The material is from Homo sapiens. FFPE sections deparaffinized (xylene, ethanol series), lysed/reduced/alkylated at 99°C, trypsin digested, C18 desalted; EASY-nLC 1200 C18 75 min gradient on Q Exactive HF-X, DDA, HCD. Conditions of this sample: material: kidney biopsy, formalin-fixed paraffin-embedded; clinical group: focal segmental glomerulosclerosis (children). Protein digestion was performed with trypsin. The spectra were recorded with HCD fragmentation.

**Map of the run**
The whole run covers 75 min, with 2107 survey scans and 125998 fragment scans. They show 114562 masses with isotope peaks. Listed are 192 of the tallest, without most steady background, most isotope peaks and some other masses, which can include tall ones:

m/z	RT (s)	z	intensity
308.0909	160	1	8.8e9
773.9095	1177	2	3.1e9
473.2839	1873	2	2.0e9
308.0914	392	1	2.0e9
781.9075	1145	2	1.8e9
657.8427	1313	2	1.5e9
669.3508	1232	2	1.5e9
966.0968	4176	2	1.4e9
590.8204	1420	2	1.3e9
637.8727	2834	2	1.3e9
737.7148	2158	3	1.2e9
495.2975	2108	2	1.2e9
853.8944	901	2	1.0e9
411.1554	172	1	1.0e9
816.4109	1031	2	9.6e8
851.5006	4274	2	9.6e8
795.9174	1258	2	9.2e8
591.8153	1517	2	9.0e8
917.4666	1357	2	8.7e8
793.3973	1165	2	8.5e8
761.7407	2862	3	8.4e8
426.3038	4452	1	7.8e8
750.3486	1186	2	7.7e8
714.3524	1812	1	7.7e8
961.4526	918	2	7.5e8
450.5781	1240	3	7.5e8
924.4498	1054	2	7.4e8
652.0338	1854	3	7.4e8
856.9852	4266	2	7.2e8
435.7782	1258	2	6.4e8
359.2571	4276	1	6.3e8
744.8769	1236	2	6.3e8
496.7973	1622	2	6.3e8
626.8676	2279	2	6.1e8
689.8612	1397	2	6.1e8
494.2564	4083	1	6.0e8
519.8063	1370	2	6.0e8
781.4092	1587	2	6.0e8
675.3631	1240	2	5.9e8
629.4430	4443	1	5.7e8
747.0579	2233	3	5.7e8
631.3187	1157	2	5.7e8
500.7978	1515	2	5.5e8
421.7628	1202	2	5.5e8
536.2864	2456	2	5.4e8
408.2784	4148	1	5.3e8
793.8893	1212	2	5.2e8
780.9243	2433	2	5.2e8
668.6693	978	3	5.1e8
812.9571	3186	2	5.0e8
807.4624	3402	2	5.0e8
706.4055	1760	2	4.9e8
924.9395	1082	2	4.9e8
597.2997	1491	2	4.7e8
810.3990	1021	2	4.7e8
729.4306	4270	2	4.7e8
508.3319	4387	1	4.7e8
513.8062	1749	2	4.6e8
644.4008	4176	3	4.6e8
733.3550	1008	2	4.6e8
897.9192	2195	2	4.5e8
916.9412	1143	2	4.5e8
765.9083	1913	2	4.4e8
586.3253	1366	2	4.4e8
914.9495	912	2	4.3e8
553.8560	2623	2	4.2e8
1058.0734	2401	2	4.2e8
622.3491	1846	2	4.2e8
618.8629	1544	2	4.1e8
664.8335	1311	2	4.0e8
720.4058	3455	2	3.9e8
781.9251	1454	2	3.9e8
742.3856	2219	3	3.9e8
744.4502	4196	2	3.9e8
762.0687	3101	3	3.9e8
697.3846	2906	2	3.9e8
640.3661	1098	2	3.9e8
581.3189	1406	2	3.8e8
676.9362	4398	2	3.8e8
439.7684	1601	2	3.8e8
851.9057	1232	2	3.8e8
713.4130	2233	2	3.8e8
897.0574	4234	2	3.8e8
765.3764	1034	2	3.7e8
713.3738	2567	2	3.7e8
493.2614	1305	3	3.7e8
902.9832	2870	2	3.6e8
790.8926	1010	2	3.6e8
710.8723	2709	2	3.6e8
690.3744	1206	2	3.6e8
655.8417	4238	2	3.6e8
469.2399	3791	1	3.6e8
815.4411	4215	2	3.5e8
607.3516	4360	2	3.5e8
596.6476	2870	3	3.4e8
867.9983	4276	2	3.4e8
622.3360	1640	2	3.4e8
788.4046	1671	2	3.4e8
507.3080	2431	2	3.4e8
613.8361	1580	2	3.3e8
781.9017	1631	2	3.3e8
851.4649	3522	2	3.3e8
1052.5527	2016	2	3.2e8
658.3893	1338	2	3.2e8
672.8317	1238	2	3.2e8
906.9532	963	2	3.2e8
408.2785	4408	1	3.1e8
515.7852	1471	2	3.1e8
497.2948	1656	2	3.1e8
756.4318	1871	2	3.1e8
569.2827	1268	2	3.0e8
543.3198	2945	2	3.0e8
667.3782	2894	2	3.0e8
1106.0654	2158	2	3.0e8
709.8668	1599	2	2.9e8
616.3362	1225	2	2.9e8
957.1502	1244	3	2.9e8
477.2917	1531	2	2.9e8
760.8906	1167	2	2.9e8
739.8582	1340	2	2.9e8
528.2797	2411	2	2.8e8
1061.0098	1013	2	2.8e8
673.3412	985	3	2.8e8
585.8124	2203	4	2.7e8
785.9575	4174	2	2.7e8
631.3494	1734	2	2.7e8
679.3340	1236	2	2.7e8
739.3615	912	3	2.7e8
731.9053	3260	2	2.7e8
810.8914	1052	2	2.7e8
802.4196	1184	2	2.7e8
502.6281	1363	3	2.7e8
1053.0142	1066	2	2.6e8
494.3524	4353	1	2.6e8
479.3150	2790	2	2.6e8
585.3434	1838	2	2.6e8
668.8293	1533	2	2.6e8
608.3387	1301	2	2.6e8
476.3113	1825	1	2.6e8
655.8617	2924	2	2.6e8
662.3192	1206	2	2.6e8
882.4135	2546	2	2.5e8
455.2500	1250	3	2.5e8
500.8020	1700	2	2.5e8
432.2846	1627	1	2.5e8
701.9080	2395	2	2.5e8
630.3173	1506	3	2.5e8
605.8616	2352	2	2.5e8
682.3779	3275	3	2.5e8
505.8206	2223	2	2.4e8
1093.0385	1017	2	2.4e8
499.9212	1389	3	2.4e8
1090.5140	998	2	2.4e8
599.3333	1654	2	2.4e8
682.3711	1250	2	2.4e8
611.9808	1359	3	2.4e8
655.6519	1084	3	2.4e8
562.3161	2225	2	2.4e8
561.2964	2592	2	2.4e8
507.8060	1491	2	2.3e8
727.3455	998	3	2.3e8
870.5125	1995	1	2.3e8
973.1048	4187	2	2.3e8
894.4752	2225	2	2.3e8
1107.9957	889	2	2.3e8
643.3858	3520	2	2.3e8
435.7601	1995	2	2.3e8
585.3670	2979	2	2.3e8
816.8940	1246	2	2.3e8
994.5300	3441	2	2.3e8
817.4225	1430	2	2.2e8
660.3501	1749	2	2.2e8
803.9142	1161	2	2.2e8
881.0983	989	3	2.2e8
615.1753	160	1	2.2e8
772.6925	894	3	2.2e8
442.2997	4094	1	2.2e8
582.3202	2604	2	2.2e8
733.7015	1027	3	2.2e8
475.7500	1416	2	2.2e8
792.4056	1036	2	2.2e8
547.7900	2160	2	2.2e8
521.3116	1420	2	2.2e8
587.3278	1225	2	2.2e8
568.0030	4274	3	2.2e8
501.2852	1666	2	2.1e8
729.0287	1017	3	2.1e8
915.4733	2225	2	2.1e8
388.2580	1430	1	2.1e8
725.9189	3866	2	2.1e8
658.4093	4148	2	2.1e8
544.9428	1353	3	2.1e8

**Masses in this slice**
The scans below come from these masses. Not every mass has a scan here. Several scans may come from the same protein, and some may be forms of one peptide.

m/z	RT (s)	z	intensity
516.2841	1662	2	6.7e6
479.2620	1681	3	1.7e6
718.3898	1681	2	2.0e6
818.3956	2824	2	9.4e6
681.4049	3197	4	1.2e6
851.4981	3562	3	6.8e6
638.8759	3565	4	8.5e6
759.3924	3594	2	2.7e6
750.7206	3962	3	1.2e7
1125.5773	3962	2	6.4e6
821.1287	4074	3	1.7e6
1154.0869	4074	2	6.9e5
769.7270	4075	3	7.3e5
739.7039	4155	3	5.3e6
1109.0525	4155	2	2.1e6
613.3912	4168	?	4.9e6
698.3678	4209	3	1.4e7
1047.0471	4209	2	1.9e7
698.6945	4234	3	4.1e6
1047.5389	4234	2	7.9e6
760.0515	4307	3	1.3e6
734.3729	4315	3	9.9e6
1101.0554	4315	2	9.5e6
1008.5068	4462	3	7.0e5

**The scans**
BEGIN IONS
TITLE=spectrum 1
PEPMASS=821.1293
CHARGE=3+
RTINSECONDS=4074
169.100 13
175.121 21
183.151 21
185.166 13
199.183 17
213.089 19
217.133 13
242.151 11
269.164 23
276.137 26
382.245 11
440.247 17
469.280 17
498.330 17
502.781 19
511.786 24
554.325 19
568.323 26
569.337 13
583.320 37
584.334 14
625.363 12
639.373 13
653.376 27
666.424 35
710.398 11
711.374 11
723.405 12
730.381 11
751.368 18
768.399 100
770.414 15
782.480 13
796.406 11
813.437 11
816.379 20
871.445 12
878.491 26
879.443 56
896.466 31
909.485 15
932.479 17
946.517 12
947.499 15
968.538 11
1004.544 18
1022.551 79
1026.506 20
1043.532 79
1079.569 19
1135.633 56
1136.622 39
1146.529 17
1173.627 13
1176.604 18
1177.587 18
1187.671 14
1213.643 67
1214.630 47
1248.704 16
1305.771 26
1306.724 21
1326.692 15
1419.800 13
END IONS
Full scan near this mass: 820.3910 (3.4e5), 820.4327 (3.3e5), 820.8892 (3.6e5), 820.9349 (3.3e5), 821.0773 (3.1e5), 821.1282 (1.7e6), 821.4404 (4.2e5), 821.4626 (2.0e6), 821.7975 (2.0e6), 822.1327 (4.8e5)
Ranked matches:
1) LIK(+14.02)EPAPDSGLLGLFQGQNSLLH: 65%
2) LIKE(+14.02)PAPDSGLLGLFQGQNSLLH: 25%
The site of the modification is ambiguous.
Source protein: Isochorismatase domain-containing protein 2 (ISOC2, Q96AB3)
Peak assignments, taking the likeliest candidate:
- a2, 199.183
- internal-PD, 213.089
- y2, 269.164
- internal-FQ, 276.137
- y3, 382.245
- y4, 469.280
- b4, 498.330
- b10-H2O++, 502.781
- b10++, 511.786
- b11++, 568.323
- y5, 583.320
- b13++, 653.376
- b6, 666.424
- y6, 711.374
- y7-NH3, 751.368
- y7, 768.399
- b8, 878.491
- y8-NH3, 879.443
- y8, 896.466
- b10-H2O, 1004.544
- b10, 1022.551
- y9-NH3, 1026.506
- y9, 1043.532
- b11, 1135.633
- y11, 1213.643
- b12, 1248.704
- y12, 1326.692

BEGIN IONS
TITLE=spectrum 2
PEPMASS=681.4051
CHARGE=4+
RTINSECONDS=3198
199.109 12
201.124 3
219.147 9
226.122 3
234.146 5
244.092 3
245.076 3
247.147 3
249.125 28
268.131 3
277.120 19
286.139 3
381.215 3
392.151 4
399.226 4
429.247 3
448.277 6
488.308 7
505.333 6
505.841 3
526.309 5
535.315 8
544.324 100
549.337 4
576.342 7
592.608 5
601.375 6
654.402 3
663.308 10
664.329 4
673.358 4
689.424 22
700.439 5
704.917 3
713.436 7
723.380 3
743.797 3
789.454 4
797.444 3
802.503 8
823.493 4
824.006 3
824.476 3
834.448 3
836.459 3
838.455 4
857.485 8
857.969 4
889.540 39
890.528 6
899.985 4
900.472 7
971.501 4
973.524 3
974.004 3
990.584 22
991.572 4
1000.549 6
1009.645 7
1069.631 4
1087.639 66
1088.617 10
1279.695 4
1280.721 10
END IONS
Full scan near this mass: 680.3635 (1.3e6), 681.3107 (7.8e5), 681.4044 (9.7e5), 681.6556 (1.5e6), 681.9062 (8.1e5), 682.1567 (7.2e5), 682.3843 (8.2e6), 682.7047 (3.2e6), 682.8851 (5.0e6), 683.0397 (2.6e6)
Ranked matches:
1) NELHNLLDKPQLQGIPVLVLGNK(+14.02)R: 35%
Source protein: ADP-ribosylation factor-like protein 8B (ARL8B, Q9NVJ2) (or a close relative), if the peptide is right
Peak assignments:
- b2, 244.092
- y9++, 505.333
- y15+++, 549.337
- y5, 601.375
- y12++, 654.402
- y6, 700.439
- y20+++, 743.797
- y15++, 823.493
- b7, 834.448
- b15++, 857.485
- y9, 1009.645

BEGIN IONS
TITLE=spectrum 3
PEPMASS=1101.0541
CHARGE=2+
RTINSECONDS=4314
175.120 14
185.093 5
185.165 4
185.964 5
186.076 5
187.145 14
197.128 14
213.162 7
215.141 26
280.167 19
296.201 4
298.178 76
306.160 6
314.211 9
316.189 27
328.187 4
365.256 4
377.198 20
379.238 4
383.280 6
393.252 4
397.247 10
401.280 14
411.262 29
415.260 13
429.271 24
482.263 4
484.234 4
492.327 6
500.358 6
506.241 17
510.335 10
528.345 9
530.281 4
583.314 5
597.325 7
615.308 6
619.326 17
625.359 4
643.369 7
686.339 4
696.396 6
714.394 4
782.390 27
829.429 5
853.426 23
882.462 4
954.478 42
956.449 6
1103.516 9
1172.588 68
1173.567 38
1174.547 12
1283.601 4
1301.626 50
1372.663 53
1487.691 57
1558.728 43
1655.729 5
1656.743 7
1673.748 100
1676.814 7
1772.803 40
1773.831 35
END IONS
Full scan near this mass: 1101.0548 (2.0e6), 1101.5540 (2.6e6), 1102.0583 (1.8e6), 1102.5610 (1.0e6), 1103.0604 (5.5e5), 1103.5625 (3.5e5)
Ranked matches:
1) LTTLVDADAEAFTAYLEAMR: 99%
Source protein: Formimidoyltransferase-cyclodeaminase (FTCD, O95954)
Peak assignments:
- y1, 175.120
- internal-LV-CO, 185.165
- a2, 187.145
- b2-H2O, 197.128
- internal-LV, 213.162
- b2, 215.141
- b3-H2O, 298.178
- y2, 306.160
- internal-TLV, 314.211
- b3, 316.189
- internal-LVD, 328.187
- y3, 377.198
- a4, 401.280
- b4-H2O, 411.262
- internal-TTLV, 415.260
- b4, 429.271
- y4, 506.241
- b5-H2O, 510.335
- b5, 528.345
- y5, 619.326
- b6-H2O, 625.359
- b6, 643.369
- b7-H2O, 696.396
- y6, 782.390
- b8, 829.429
- y7, 853.426
- b9-H2O, 882.462
- y8, 954.478
- y10, 1172.588
- y11, 1301.626
- y12, 1372.663
- y13, 1487.691
- y14, 1558.728
- y15-H2O, 1655.729
- y15-NH3, 1656.743
- y15, 1673.748

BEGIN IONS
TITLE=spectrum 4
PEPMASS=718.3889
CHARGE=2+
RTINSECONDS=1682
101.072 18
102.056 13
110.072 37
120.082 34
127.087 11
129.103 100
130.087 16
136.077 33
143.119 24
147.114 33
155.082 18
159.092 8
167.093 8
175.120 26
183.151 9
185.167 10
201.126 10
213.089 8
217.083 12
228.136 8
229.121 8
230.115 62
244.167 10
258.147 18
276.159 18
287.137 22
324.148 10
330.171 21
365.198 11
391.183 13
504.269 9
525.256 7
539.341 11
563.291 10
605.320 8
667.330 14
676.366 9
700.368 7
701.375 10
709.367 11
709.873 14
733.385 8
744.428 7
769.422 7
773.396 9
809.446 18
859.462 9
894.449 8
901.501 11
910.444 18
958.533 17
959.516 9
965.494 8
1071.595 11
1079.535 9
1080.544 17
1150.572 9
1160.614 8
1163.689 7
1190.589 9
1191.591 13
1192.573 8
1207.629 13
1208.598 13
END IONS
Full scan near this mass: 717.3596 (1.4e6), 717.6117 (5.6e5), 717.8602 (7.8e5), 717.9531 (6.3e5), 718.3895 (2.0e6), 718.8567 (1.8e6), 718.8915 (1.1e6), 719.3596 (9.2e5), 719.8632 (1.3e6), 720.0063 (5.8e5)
Ranked matches:
1) KVQGIGWYLDEK: 99%
Source protein: Formimidoyltransferase-cyclodeaminase (FTCD, O95954)
Peak assignments:
- imm. Q, 101.072
- imm. E, 102.056
- y1-H2O, 129.103
- y1-NH3, 130.087
- imm. Y, 136.077
- y1, 147.114
- imm. W, 159.092
- internal-GIG, 228.136
- y2-H2O, 258.147
- y2, 276.159
- y3, 391.183
- y4, 504.269
- y5, 667.330
- precursor-NH3++, 709.873
- y7, 910.444
- y9, 1080.544
- b10, 1160.614
- y10-H2O, 1190.589
- y10-NH3, 1191.591
- y10, 1208.598

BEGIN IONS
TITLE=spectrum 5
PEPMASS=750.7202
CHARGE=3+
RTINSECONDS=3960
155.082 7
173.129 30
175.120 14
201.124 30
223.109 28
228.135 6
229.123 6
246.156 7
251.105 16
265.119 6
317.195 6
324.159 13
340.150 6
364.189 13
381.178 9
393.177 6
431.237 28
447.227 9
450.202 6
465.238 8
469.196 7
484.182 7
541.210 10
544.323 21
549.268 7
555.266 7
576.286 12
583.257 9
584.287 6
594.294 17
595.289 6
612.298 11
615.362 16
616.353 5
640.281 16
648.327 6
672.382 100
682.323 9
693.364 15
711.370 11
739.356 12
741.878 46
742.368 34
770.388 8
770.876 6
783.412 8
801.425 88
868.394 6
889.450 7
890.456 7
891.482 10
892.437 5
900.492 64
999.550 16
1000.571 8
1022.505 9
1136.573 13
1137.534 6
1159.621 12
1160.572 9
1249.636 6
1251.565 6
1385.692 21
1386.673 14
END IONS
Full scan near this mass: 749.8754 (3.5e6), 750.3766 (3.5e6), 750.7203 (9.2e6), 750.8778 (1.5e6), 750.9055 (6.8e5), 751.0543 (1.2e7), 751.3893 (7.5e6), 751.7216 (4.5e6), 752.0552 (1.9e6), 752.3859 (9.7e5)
Ranked matches:
1) TVYTFVGPPEC(+57.02)VVEGALNAAR: 99%
Source protein: Formimidoyltransferase-cyclodeaminase (FTCD, O95954)
Peak assignments:
- internal-GP, 155.082
- a2, 173.129
- y1, 175.120
- b2, 201.124
- internal-LN, 228.135
- y2, 246.156
- internal-YT, 265.119
- y3, 317.195
- internal-PPE, 324.159
- b3, 364.189
- internal-GPPE, 381.178
- y4, 431.237
- b4-H2O, 447.227
- b4, 465.238
- y5, 544.323
- internal-PPEC(+57.02)V, 583.257
- b5-H2O, 594.294
- b5, 612.298
- y6, 615.362
- y7, 672.382
- internal-PPEC(+57.02)VV, 682.323
- b6-H2O, 693.364
- b6, 711.370
- y14++, 741.878
- y15++, 770.388
- y8-H2O, 783.412
- y8, 801.425
- y9, 900.492
- y10, 999.550
- b11, 1251.565
- y13, 1385.692

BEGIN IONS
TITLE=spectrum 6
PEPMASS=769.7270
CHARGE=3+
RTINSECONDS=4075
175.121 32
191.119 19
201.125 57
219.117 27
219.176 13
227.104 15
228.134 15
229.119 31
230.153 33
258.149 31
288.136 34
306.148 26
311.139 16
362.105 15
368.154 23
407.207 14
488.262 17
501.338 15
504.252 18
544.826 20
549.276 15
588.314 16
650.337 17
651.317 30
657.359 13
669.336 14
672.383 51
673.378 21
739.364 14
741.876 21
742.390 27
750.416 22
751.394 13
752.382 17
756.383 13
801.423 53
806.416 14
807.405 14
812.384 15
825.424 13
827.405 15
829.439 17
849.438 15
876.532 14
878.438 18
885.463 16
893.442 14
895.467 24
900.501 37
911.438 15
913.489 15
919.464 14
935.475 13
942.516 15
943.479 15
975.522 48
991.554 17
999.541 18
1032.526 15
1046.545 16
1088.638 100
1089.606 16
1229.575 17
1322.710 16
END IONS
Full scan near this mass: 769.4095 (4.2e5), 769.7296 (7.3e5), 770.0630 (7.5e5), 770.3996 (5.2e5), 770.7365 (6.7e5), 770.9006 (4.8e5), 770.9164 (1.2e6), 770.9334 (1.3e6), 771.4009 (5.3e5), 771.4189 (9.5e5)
Ranked matches: no peptide assigned

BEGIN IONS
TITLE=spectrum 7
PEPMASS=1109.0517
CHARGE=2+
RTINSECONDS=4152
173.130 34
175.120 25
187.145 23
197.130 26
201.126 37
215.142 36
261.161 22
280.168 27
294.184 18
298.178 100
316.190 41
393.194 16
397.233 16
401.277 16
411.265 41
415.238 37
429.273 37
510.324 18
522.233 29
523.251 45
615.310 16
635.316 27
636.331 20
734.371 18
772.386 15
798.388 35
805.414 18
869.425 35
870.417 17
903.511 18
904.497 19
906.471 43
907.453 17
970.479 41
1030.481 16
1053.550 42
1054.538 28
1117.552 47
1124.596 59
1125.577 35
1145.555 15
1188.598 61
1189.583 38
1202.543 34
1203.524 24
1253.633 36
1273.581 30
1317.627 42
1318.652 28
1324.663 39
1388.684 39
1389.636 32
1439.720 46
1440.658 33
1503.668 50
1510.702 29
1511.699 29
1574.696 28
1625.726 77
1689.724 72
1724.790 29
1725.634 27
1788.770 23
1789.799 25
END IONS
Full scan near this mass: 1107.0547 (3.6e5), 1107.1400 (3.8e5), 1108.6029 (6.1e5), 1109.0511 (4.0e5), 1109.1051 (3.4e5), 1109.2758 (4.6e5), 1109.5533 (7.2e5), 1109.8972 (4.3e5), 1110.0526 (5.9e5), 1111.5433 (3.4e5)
Relative to scan 3, this peptide measures about 16.00 Da heavier. Recurring here: scan 3's b2, b3, b4 and y1. Shifted by that mass: scan 3's y3 to 393.194, y4 to 522.233, y5 to 635.316, y6 to 798.388, y7 to 869.425.
Ranked matches:
1) LTTLVDADAEAFTAYLEAM(+15.99)R: 99%
Source protein: Formimidoyltransferase-cyclodeaminase (FTCD, O95954)
Peak assignments:
- y1, 175.120
- a2, 187.145
- b2-H2O, 197.130
- b2, 215.142
- b3-H2O, 298.178
- b3, 316.190
- y3, 393.194
- a4, 401.277
- b4-H2O, 411.265
- b4, 429.273
- b5-H2O, 510.324
- y4, 522.233
- y5, 635.316
- y6, 798.388
- y7, 869.425
- y8-CH4SO, 906.471
- y8, 970.479
- y9-CH4SO, 1053.550
- y9, 1117.552
- y10, 1188.598
- y11, 1317.627
- y12-CH4SO, 1324.663
- y12, 1388.684
- y13, 1503.668
- y14, 1574.696
- y15, 1689.724

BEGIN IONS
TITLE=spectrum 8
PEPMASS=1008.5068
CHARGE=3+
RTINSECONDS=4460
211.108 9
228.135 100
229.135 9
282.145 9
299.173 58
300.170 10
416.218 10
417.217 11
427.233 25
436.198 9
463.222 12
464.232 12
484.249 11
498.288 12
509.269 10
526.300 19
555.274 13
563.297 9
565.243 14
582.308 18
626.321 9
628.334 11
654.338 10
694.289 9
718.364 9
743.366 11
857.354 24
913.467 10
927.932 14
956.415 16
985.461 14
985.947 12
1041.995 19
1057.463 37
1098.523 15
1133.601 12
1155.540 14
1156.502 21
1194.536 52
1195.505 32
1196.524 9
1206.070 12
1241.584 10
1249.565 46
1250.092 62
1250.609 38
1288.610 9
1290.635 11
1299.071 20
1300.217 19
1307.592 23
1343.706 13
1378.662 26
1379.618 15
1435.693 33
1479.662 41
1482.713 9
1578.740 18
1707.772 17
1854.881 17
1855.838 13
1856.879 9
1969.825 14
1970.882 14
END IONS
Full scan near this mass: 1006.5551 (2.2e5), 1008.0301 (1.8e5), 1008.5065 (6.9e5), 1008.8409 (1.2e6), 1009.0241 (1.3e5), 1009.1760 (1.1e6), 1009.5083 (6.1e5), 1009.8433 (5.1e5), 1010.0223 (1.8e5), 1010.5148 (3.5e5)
Ranked matches:
1) NLAQVSTNLLDFEVTALHTVYEETC(+57.02)R: 99%
Source protein: Formimidoyltransferase-cyclodeaminase (FTCD, O95954)
Peak assignments:
- b2-NH3, 211.108
- b2, 228.135
- b3-NH3, 282.145
- b3, 299.173
- internal-QVST, 416.218
- b4, 427.233
- y3, 436.198
- b5-NH3, 509.269
- b5, 526.300
- y4, 565.243
- y5, 694.289
- y6, 857.354
- y15++, 927.932
- y7, 956.415
- y16++, 985.461
- y17++, 1041.995
- y8, 1057.463
- y18++, 1098.523
- y19++, 1155.540
- y9, 1194.536
- y20++, 1206.070
- y22-NH3++, 1290.635
- y10, 1307.592
- y11, 1378.662
- y12, 1479.662
- y13, 1578.740
- y14, 1707.772
- y15, 1854.881

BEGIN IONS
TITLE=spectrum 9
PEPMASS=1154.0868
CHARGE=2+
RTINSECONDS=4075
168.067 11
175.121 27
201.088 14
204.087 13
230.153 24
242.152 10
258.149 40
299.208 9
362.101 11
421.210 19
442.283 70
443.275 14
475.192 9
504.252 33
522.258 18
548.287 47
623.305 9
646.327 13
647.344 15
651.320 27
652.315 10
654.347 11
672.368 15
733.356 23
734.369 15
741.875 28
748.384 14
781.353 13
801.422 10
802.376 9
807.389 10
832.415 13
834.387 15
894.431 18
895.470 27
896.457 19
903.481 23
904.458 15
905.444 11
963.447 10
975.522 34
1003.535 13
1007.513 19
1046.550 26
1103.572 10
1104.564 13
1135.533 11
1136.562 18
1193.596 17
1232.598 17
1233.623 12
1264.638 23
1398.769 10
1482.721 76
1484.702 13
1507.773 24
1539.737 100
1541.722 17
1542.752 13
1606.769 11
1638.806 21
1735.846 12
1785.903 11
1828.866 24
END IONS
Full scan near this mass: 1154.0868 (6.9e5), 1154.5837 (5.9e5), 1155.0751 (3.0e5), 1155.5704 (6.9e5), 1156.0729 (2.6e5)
Ranked matches:
1) (+57.02)-TVYTFVGPPEC(+57.02)VVEGALNAAR: 35%
Source protein: Formimidoyltransferase-cyclodeaminase (FTCD, O95954), if the peptide is right
Peak assignments:
- y1, 175.121
- a2, 230.153
- internal-GAL, 242.152
- b2, 258.149
- b3, 421.210
- b4-H2O, 504.252
- b4, 522.258
- b5-H2O, 651.320
- y7, 672.368
- y14-NH3++, 733.356
- y14++, 741.875
- y8, 801.422
- b7-H2O, 807.389
- b8-H2O, 904.458
- y14, 1482.721
- y15, 1539.737
- y16, 1638.806
- y17, 1785.903

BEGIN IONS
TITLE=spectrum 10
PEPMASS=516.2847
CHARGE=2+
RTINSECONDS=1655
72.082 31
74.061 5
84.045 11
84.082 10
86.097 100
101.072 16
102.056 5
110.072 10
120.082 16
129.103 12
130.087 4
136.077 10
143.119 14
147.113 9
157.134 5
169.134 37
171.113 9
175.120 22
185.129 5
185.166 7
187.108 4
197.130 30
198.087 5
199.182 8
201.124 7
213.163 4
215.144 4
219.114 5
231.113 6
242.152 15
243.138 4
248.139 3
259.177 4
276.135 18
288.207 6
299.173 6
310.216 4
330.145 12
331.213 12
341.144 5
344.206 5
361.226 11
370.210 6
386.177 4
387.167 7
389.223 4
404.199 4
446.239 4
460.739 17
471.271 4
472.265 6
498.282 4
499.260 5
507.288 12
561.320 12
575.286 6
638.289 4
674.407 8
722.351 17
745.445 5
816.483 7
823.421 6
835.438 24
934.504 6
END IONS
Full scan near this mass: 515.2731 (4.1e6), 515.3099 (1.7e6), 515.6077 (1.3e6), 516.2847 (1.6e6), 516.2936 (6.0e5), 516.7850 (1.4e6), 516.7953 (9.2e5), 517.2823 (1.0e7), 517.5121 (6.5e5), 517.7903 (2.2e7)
Ranked matches:
1) PVIFEDVGR: 99%
Source protein: Mitochondrial-processing peptidase subunit alpha (PMPCA, Q10713)
Peak assignments:
- imm. V, 72.082
- imm. E-H2O, 84.045
- imm. L/I, 86.097
- imm. E, 102.056
- imm. F, 120.082
- a2, 169.134
- y1, 175.120
- internal-VI-CO, 185.166
- b2, 197.130
- internal-VI, 213.163
- b3, 310.216
- y3, 331.213
- y4, 446.239
- y5, 575.286
- y6, 722.351
- y7, 835.438
- y8, 934.504

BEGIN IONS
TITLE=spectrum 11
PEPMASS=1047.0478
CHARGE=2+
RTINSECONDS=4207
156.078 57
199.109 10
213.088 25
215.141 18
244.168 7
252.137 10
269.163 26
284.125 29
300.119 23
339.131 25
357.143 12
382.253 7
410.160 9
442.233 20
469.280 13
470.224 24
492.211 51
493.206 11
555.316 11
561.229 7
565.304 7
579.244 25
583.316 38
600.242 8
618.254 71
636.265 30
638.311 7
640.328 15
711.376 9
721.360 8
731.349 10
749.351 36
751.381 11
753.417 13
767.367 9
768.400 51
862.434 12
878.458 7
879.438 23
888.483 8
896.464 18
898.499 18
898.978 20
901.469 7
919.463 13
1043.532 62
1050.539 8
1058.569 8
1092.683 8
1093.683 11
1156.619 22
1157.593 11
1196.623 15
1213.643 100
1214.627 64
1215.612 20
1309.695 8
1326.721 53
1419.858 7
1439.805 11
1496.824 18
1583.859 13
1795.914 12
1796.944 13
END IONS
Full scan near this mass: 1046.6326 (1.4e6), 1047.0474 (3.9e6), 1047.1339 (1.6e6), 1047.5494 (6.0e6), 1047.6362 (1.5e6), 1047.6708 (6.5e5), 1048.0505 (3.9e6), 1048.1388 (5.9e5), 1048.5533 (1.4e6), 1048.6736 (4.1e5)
Ranked matches:
1) EPAPDSGLLGLFQGQNSLLH: 99%
Source protein: Isochorismatase domain-containing protein 2 (ISOC2, Q96AB3)
Peak assignments:
- y1, 156.078
- a2, 199.109
- internal-PD, 213.088
- y2, 269.163
- internal-APD, 284.125
- internal-PDS, 300.119
- internal-PDSG, 357.143
- y4, 469.280
- internal-PDSGL, 470.224
- b5-H2O, 492.211
- y5-H2O, 565.304
- b6-H2O, 579.244
- y5, 583.316
- b7-H2O, 636.265
- y6, 711.376
- b8-H2O, 749.351
- y7-NH3, 751.381
- b8, 767.367
- y7, 768.400
- b9-H2O, 862.434
- y8-H2O, 878.458
- y8-NH3, 879.438
- y8, 896.464
- b10-H2O, 919.463
- y9, 1043.532
- b11, 1050.539
- y10, 1156.619
- y11-NH3, 1196.623
- y11, 1213.643
- y12-NH3, 1309.695
- y12, 1326.721
- y13, 1439.805
- y14, 1496.824
- y15, 1583.859
- y17, 1795.914

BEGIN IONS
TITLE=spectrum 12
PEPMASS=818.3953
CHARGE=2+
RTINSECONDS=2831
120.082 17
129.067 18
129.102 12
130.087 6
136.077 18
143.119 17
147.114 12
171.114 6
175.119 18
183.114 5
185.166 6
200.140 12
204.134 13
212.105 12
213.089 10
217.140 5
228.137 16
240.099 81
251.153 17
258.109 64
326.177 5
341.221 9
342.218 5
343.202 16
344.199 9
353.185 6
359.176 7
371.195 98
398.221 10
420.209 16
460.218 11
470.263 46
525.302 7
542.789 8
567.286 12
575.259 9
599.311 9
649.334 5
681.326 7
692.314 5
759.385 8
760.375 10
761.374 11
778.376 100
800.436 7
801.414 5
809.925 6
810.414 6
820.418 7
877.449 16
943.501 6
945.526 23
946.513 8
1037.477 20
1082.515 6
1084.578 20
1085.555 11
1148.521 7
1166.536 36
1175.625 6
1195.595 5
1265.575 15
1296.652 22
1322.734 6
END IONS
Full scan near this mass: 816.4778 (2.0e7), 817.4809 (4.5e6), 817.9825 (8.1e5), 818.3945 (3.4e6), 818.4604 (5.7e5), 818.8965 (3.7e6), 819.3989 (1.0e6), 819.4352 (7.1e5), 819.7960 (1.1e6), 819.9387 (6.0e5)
Ranked matches:
1) (+42.01)-SQLVEC(+57.02)VPNFSEGK: 99%
Source protein: Formimidoyltransferase-cyclodeaminase (FTCD, O95954)
Peak assignments:
- imm. F, 120.082
- y1-H2O, 129.102
- y1-NH3, 130.087
- y1, 147.114
- y2, 204.134
- internal-PN, 212.105
- b2-H2O, 240.099
- b2, 258.109
- internal-QLV, 341.221
- a3, 343.202
- b3-H2O, 353.185
- internal-PNF, 359.176
- b3, 371.195
- y4, 420.209
- b4, 470.263
- y5, 567.286
- y10-NH3++, 575.259
- b5, 599.311
- y6, 681.326
- y7-H2O, 760.375
- y7, 778.376
- y8, 877.449
- y9, 1037.477
- y10-H2O, 1148.521
- y10, 1166.536
- y11, 1265.575

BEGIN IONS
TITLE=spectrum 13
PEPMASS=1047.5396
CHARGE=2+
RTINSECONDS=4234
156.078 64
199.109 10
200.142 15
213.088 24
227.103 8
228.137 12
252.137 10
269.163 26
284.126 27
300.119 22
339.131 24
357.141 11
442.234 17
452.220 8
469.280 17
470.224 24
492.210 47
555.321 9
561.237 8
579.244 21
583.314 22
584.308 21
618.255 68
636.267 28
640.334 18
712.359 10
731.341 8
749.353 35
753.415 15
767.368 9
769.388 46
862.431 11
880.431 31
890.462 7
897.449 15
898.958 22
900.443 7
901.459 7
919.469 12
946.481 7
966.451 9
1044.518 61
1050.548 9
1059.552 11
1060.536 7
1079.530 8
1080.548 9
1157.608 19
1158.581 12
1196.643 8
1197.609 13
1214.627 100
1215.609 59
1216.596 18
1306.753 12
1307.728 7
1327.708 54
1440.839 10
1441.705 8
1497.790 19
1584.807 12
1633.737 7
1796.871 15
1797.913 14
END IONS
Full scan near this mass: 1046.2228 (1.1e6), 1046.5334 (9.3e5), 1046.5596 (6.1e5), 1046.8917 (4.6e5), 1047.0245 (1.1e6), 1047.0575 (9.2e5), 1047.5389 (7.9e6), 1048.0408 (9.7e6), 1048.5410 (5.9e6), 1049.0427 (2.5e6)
Compared with scan 11, this peptide measures about 0.98 Da heavier. Shared peaks include scan 11's b8, b11, y1, y2 and y4. Shifted by that mass: scan 11's y5 to 584.308, y6 to 712.359, y7 to 769.388, y8 to 897.449, y9 to 1044.518.
Ranked matches:
1) EPAPDSGLLGLFQGQN(+0.98)SLLH: 95%
Source protein: Isochorismatase domain-containing protein 2 (ISOC2, Q96AB3)
Peak assignments:
- y1, 156.078
- a2, 199.109
- internal-PD, 213.088
- b2, 227.103
- y2, 269.163
- internal-APD, 284.126
- internal-PDS, 300.119
- internal-PDSG, 357.141
- y4, 469.280
- internal-PDSGL, 470.224
- b5-H2O, 492.210
- b6-H2O, 579.244
- internal-PDSGLL, 583.314
- y5, 584.308
- b7-H2O, 636.267
- y6, 712.359
- b8-H2O, 749.353
- b8, 767.368
- y7, 769.388
- b9-H2O, 862.431
- b9, 880.431
- y17-NH3++, 890.462
- y8, 897.449
- y17++, 898.958
- b10-H2O, 919.469
- y9, 1044.518
- b11, 1050.548
- y10, 1157.608
- b12, 1197.609
- y11, 1214.627
- y12, 1327.708
- y14, 1497.790

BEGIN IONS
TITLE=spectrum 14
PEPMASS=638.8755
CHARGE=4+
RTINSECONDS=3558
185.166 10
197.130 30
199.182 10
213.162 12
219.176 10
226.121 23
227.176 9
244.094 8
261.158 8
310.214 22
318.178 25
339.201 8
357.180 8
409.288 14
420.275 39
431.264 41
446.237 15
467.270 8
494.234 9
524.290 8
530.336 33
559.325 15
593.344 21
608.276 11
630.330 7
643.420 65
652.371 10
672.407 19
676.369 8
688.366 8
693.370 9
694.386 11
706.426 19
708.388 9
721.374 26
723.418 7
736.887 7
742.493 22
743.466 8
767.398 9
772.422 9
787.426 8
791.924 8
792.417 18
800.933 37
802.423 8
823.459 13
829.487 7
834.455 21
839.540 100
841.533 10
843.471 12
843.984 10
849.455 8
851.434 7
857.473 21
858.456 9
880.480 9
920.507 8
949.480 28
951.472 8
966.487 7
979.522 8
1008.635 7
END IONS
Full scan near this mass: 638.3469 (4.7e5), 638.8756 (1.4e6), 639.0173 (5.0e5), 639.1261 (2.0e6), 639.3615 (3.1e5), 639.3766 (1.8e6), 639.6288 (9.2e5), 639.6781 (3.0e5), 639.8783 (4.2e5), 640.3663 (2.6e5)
Ranked matches:
1) NELHNLLDKPQLQGIPVLVLGNK: 99%
Source protein: ADP-ribosylation factor-like protein 8B (ARL8B, Q9NVJ2) (or a close relative)
Peak assignments:
- internal-VL-CO, 185.166
- internal-PV, 197.130
- internal-LL-CO, 199.182
- internal-VL, 213.162
- internal-PQ, 226.121
- internal-LL, 227.176
- b2, 244.094
- y2, 261.158
- internal-IPV, 310.214
- y3, 318.178
- b3, 357.180
- y8++, 420.275
- y4, 431.264
- b4, 494.234
- internal-PQLQG, 524.290
- y5, 530.336
- b5, 608.276
- y6, 643.420
- a6, 693.370
- b12++, 708.388
- b6, 721.374
- y7, 742.493
- b13++, 772.422
- b14-H2O++, 791.924
- b14-NH3++, 792.417
- b14++, 800.933
- b7, 834.455
- y8, 839.540
- b15++, 857.473
- b8, 949.480

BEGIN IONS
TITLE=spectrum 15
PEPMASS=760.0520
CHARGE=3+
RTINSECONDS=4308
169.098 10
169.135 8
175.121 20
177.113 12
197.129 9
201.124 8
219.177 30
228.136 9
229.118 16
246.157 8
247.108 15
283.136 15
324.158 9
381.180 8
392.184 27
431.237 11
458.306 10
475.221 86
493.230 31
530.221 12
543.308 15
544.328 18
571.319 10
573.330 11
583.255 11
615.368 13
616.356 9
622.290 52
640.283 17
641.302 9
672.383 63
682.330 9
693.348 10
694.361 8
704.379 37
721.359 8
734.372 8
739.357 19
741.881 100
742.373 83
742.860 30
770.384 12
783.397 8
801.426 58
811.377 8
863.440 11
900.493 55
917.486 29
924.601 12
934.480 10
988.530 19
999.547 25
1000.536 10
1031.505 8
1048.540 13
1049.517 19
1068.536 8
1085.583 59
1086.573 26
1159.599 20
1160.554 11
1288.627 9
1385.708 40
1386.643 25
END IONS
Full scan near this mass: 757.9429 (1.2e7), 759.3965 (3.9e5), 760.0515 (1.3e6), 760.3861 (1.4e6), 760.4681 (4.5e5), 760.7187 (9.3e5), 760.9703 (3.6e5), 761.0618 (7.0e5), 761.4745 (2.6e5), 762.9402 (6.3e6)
Against scan 5, the neutral mass is about 28.00 Da heavier. Shared peaks include scan 5's y6, y7, y8, y9, y10, y13, y14++ and y15++. Moved by the same mass: that scan's b2 to 229.118, b3 to 392.184, b4 to 493.230, b6 to 739.357.
Ranked matches:
1) (+27.99)-TVYTFVGPPEC(+57.02)VVEGALNAAR: 80%
Source protein: Formimidoyltransferase-cyclodeaminase (FTCD, O95954), if the peptide is right
Peak assignments:
- y1, 175.121
- a2, 201.124
- internal-LN, 228.136
- b2, 229.118
- y2, 246.157
- internal-PPE, 324.158
- internal-GPPE, 381.180
- b3, 392.184
- y4, 431.237
- b4-H2O, 475.221
- b4, 493.230
- y5, 544.328
- internal-PPEC(+57.02)V, 583.255
- y6, 615.368
- b5-H2O, 622.290
- y7, 672.383
- internal-PPEC(+57.02)VV, 682.330
- y13++, 693.348
- b6-H2O, 721.359
- b6, 739.357
- y14++, 741.881
- y15++, 770.384
- y8-H2O, 783.397
- y8, 801.426
- y9, 900.493
- y10, 999.547
- y11, 1159.599
- y12, 1288.627
- y13, 1385.708

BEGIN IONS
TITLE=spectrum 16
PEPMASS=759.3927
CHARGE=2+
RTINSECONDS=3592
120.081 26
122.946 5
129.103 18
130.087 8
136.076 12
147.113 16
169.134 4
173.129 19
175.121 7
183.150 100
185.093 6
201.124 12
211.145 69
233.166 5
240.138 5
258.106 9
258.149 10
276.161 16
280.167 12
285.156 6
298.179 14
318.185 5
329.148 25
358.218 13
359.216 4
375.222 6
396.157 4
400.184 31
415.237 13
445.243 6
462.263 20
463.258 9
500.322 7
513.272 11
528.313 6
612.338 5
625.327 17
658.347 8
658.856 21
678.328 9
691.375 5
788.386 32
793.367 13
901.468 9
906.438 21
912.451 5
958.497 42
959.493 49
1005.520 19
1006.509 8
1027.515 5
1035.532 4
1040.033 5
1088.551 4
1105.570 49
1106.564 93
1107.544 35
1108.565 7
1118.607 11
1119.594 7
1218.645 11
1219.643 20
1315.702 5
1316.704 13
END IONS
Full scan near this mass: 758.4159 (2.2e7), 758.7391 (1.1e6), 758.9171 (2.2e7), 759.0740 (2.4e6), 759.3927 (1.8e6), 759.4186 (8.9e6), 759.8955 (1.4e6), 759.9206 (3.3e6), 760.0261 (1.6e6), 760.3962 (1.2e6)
Ranked matches:
1) (+27.99)-TQAALVLDC(+57.02)LETR: 85%
Source protein: Formimidoyltransferase-cyclodeaminase (FTCD, O95954)
Peak assignments:
- y1, 175.121
- b2, 258.106
- y2, 276.161
- b3, 329.148
- b4, 400.184
- b5, 513.272
- b6, 612.338
- y5, 678.328
- y6, 793.367
- y7, 906.438
- y8, 1005.520
- y9, 1118.607

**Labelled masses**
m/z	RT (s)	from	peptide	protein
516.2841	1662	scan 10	PVIFEDVGR	PMPCA
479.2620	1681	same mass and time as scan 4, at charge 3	KVQGIGWYLDEK	FTCD
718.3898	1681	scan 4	KVQGIGWYLDEK	FTCD
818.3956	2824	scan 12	(+42.01)-SQLVEC(+57.02)VPNFSEGK	FTCD
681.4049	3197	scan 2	NELHNLLDKPQLQGIPVLVLGNK(+14.02)R (only a guess)	ARL8B (or a close relative), if the peptide is right
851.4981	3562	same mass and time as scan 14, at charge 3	NELHNLLDKPQLQGIPVLVLGNK	ARL8B (or a close relative)
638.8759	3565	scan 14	NELHNLLDKPQLQGIPVLVLGNK	ARL8B (or a close relative)
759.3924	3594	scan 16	(+27.99)-TQAALVLDC(+57.02)LETR	FTCD
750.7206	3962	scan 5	TVYTFVGPPEC(+57.02)VVEGALNAAR	FTCD
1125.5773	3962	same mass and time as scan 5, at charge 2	TVYTFVGPPEC(+57.02)VVEGALNAAR	FTCD
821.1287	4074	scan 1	LIK(+14.02)EPAPDSGLLGLFQGQNSLLH (site uncertain)	ISOC2
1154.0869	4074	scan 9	(+57.02)-TVYTFVGPPEC(+57.02)VVEGALNAAR (only a guess)	FTCD, if the peptide is right
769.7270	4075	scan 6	unknown	-
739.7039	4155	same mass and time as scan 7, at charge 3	LTTLVDADAEAFTAYLEAM(+15.99)R	FTCD
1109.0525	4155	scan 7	LTTLVDADAEAFTAYLEAM(+15.99)R	FTCD
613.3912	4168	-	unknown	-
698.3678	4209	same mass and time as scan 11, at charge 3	EPAPDSGLLGLFQGQNSLLH	ISOC2
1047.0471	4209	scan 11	EPAPDSGLLGLFQGQNSLLH	ISOC2
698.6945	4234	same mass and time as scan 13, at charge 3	EPAPDSGLLGLFQGQN(+0.98)SLLH	ISOC2
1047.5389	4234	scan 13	EPAPDSGLLGLFQGQN(+0.98)SLLH	ISOC2
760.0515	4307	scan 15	(+27.99)-TVYTFVGPPEC(+57.02)VVEGALNAAR (uncertain)	FTCD, if the peptide is right
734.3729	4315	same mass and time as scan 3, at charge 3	LTTLVDADAEAFTAYLEAMR	FTCD
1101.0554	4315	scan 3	LTTLVDADAEAFTAYLEAMR	FTCD
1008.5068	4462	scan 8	NLAQVSTNLLDFEVTALHTVYEETC(+57.02)R	FTCD

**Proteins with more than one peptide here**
- Scans 1, 11 and 13: 2 peptides of Isochorismatase domain-containing protein 2 (ISOC2, Q96AB3). These scans cover residues 183-205 of its 205 residues.
- Scans 3, 4, 5, 7, 8, 12 and 16: 6 peptides of Formimidoyltransferase-cyclodeaminase (FTCD, O95954). These scans cover residues 2-15, 47-67, 218-255, 405-424 and 527-539 of its 541 residues. Scans 9 and 15 may belong here too.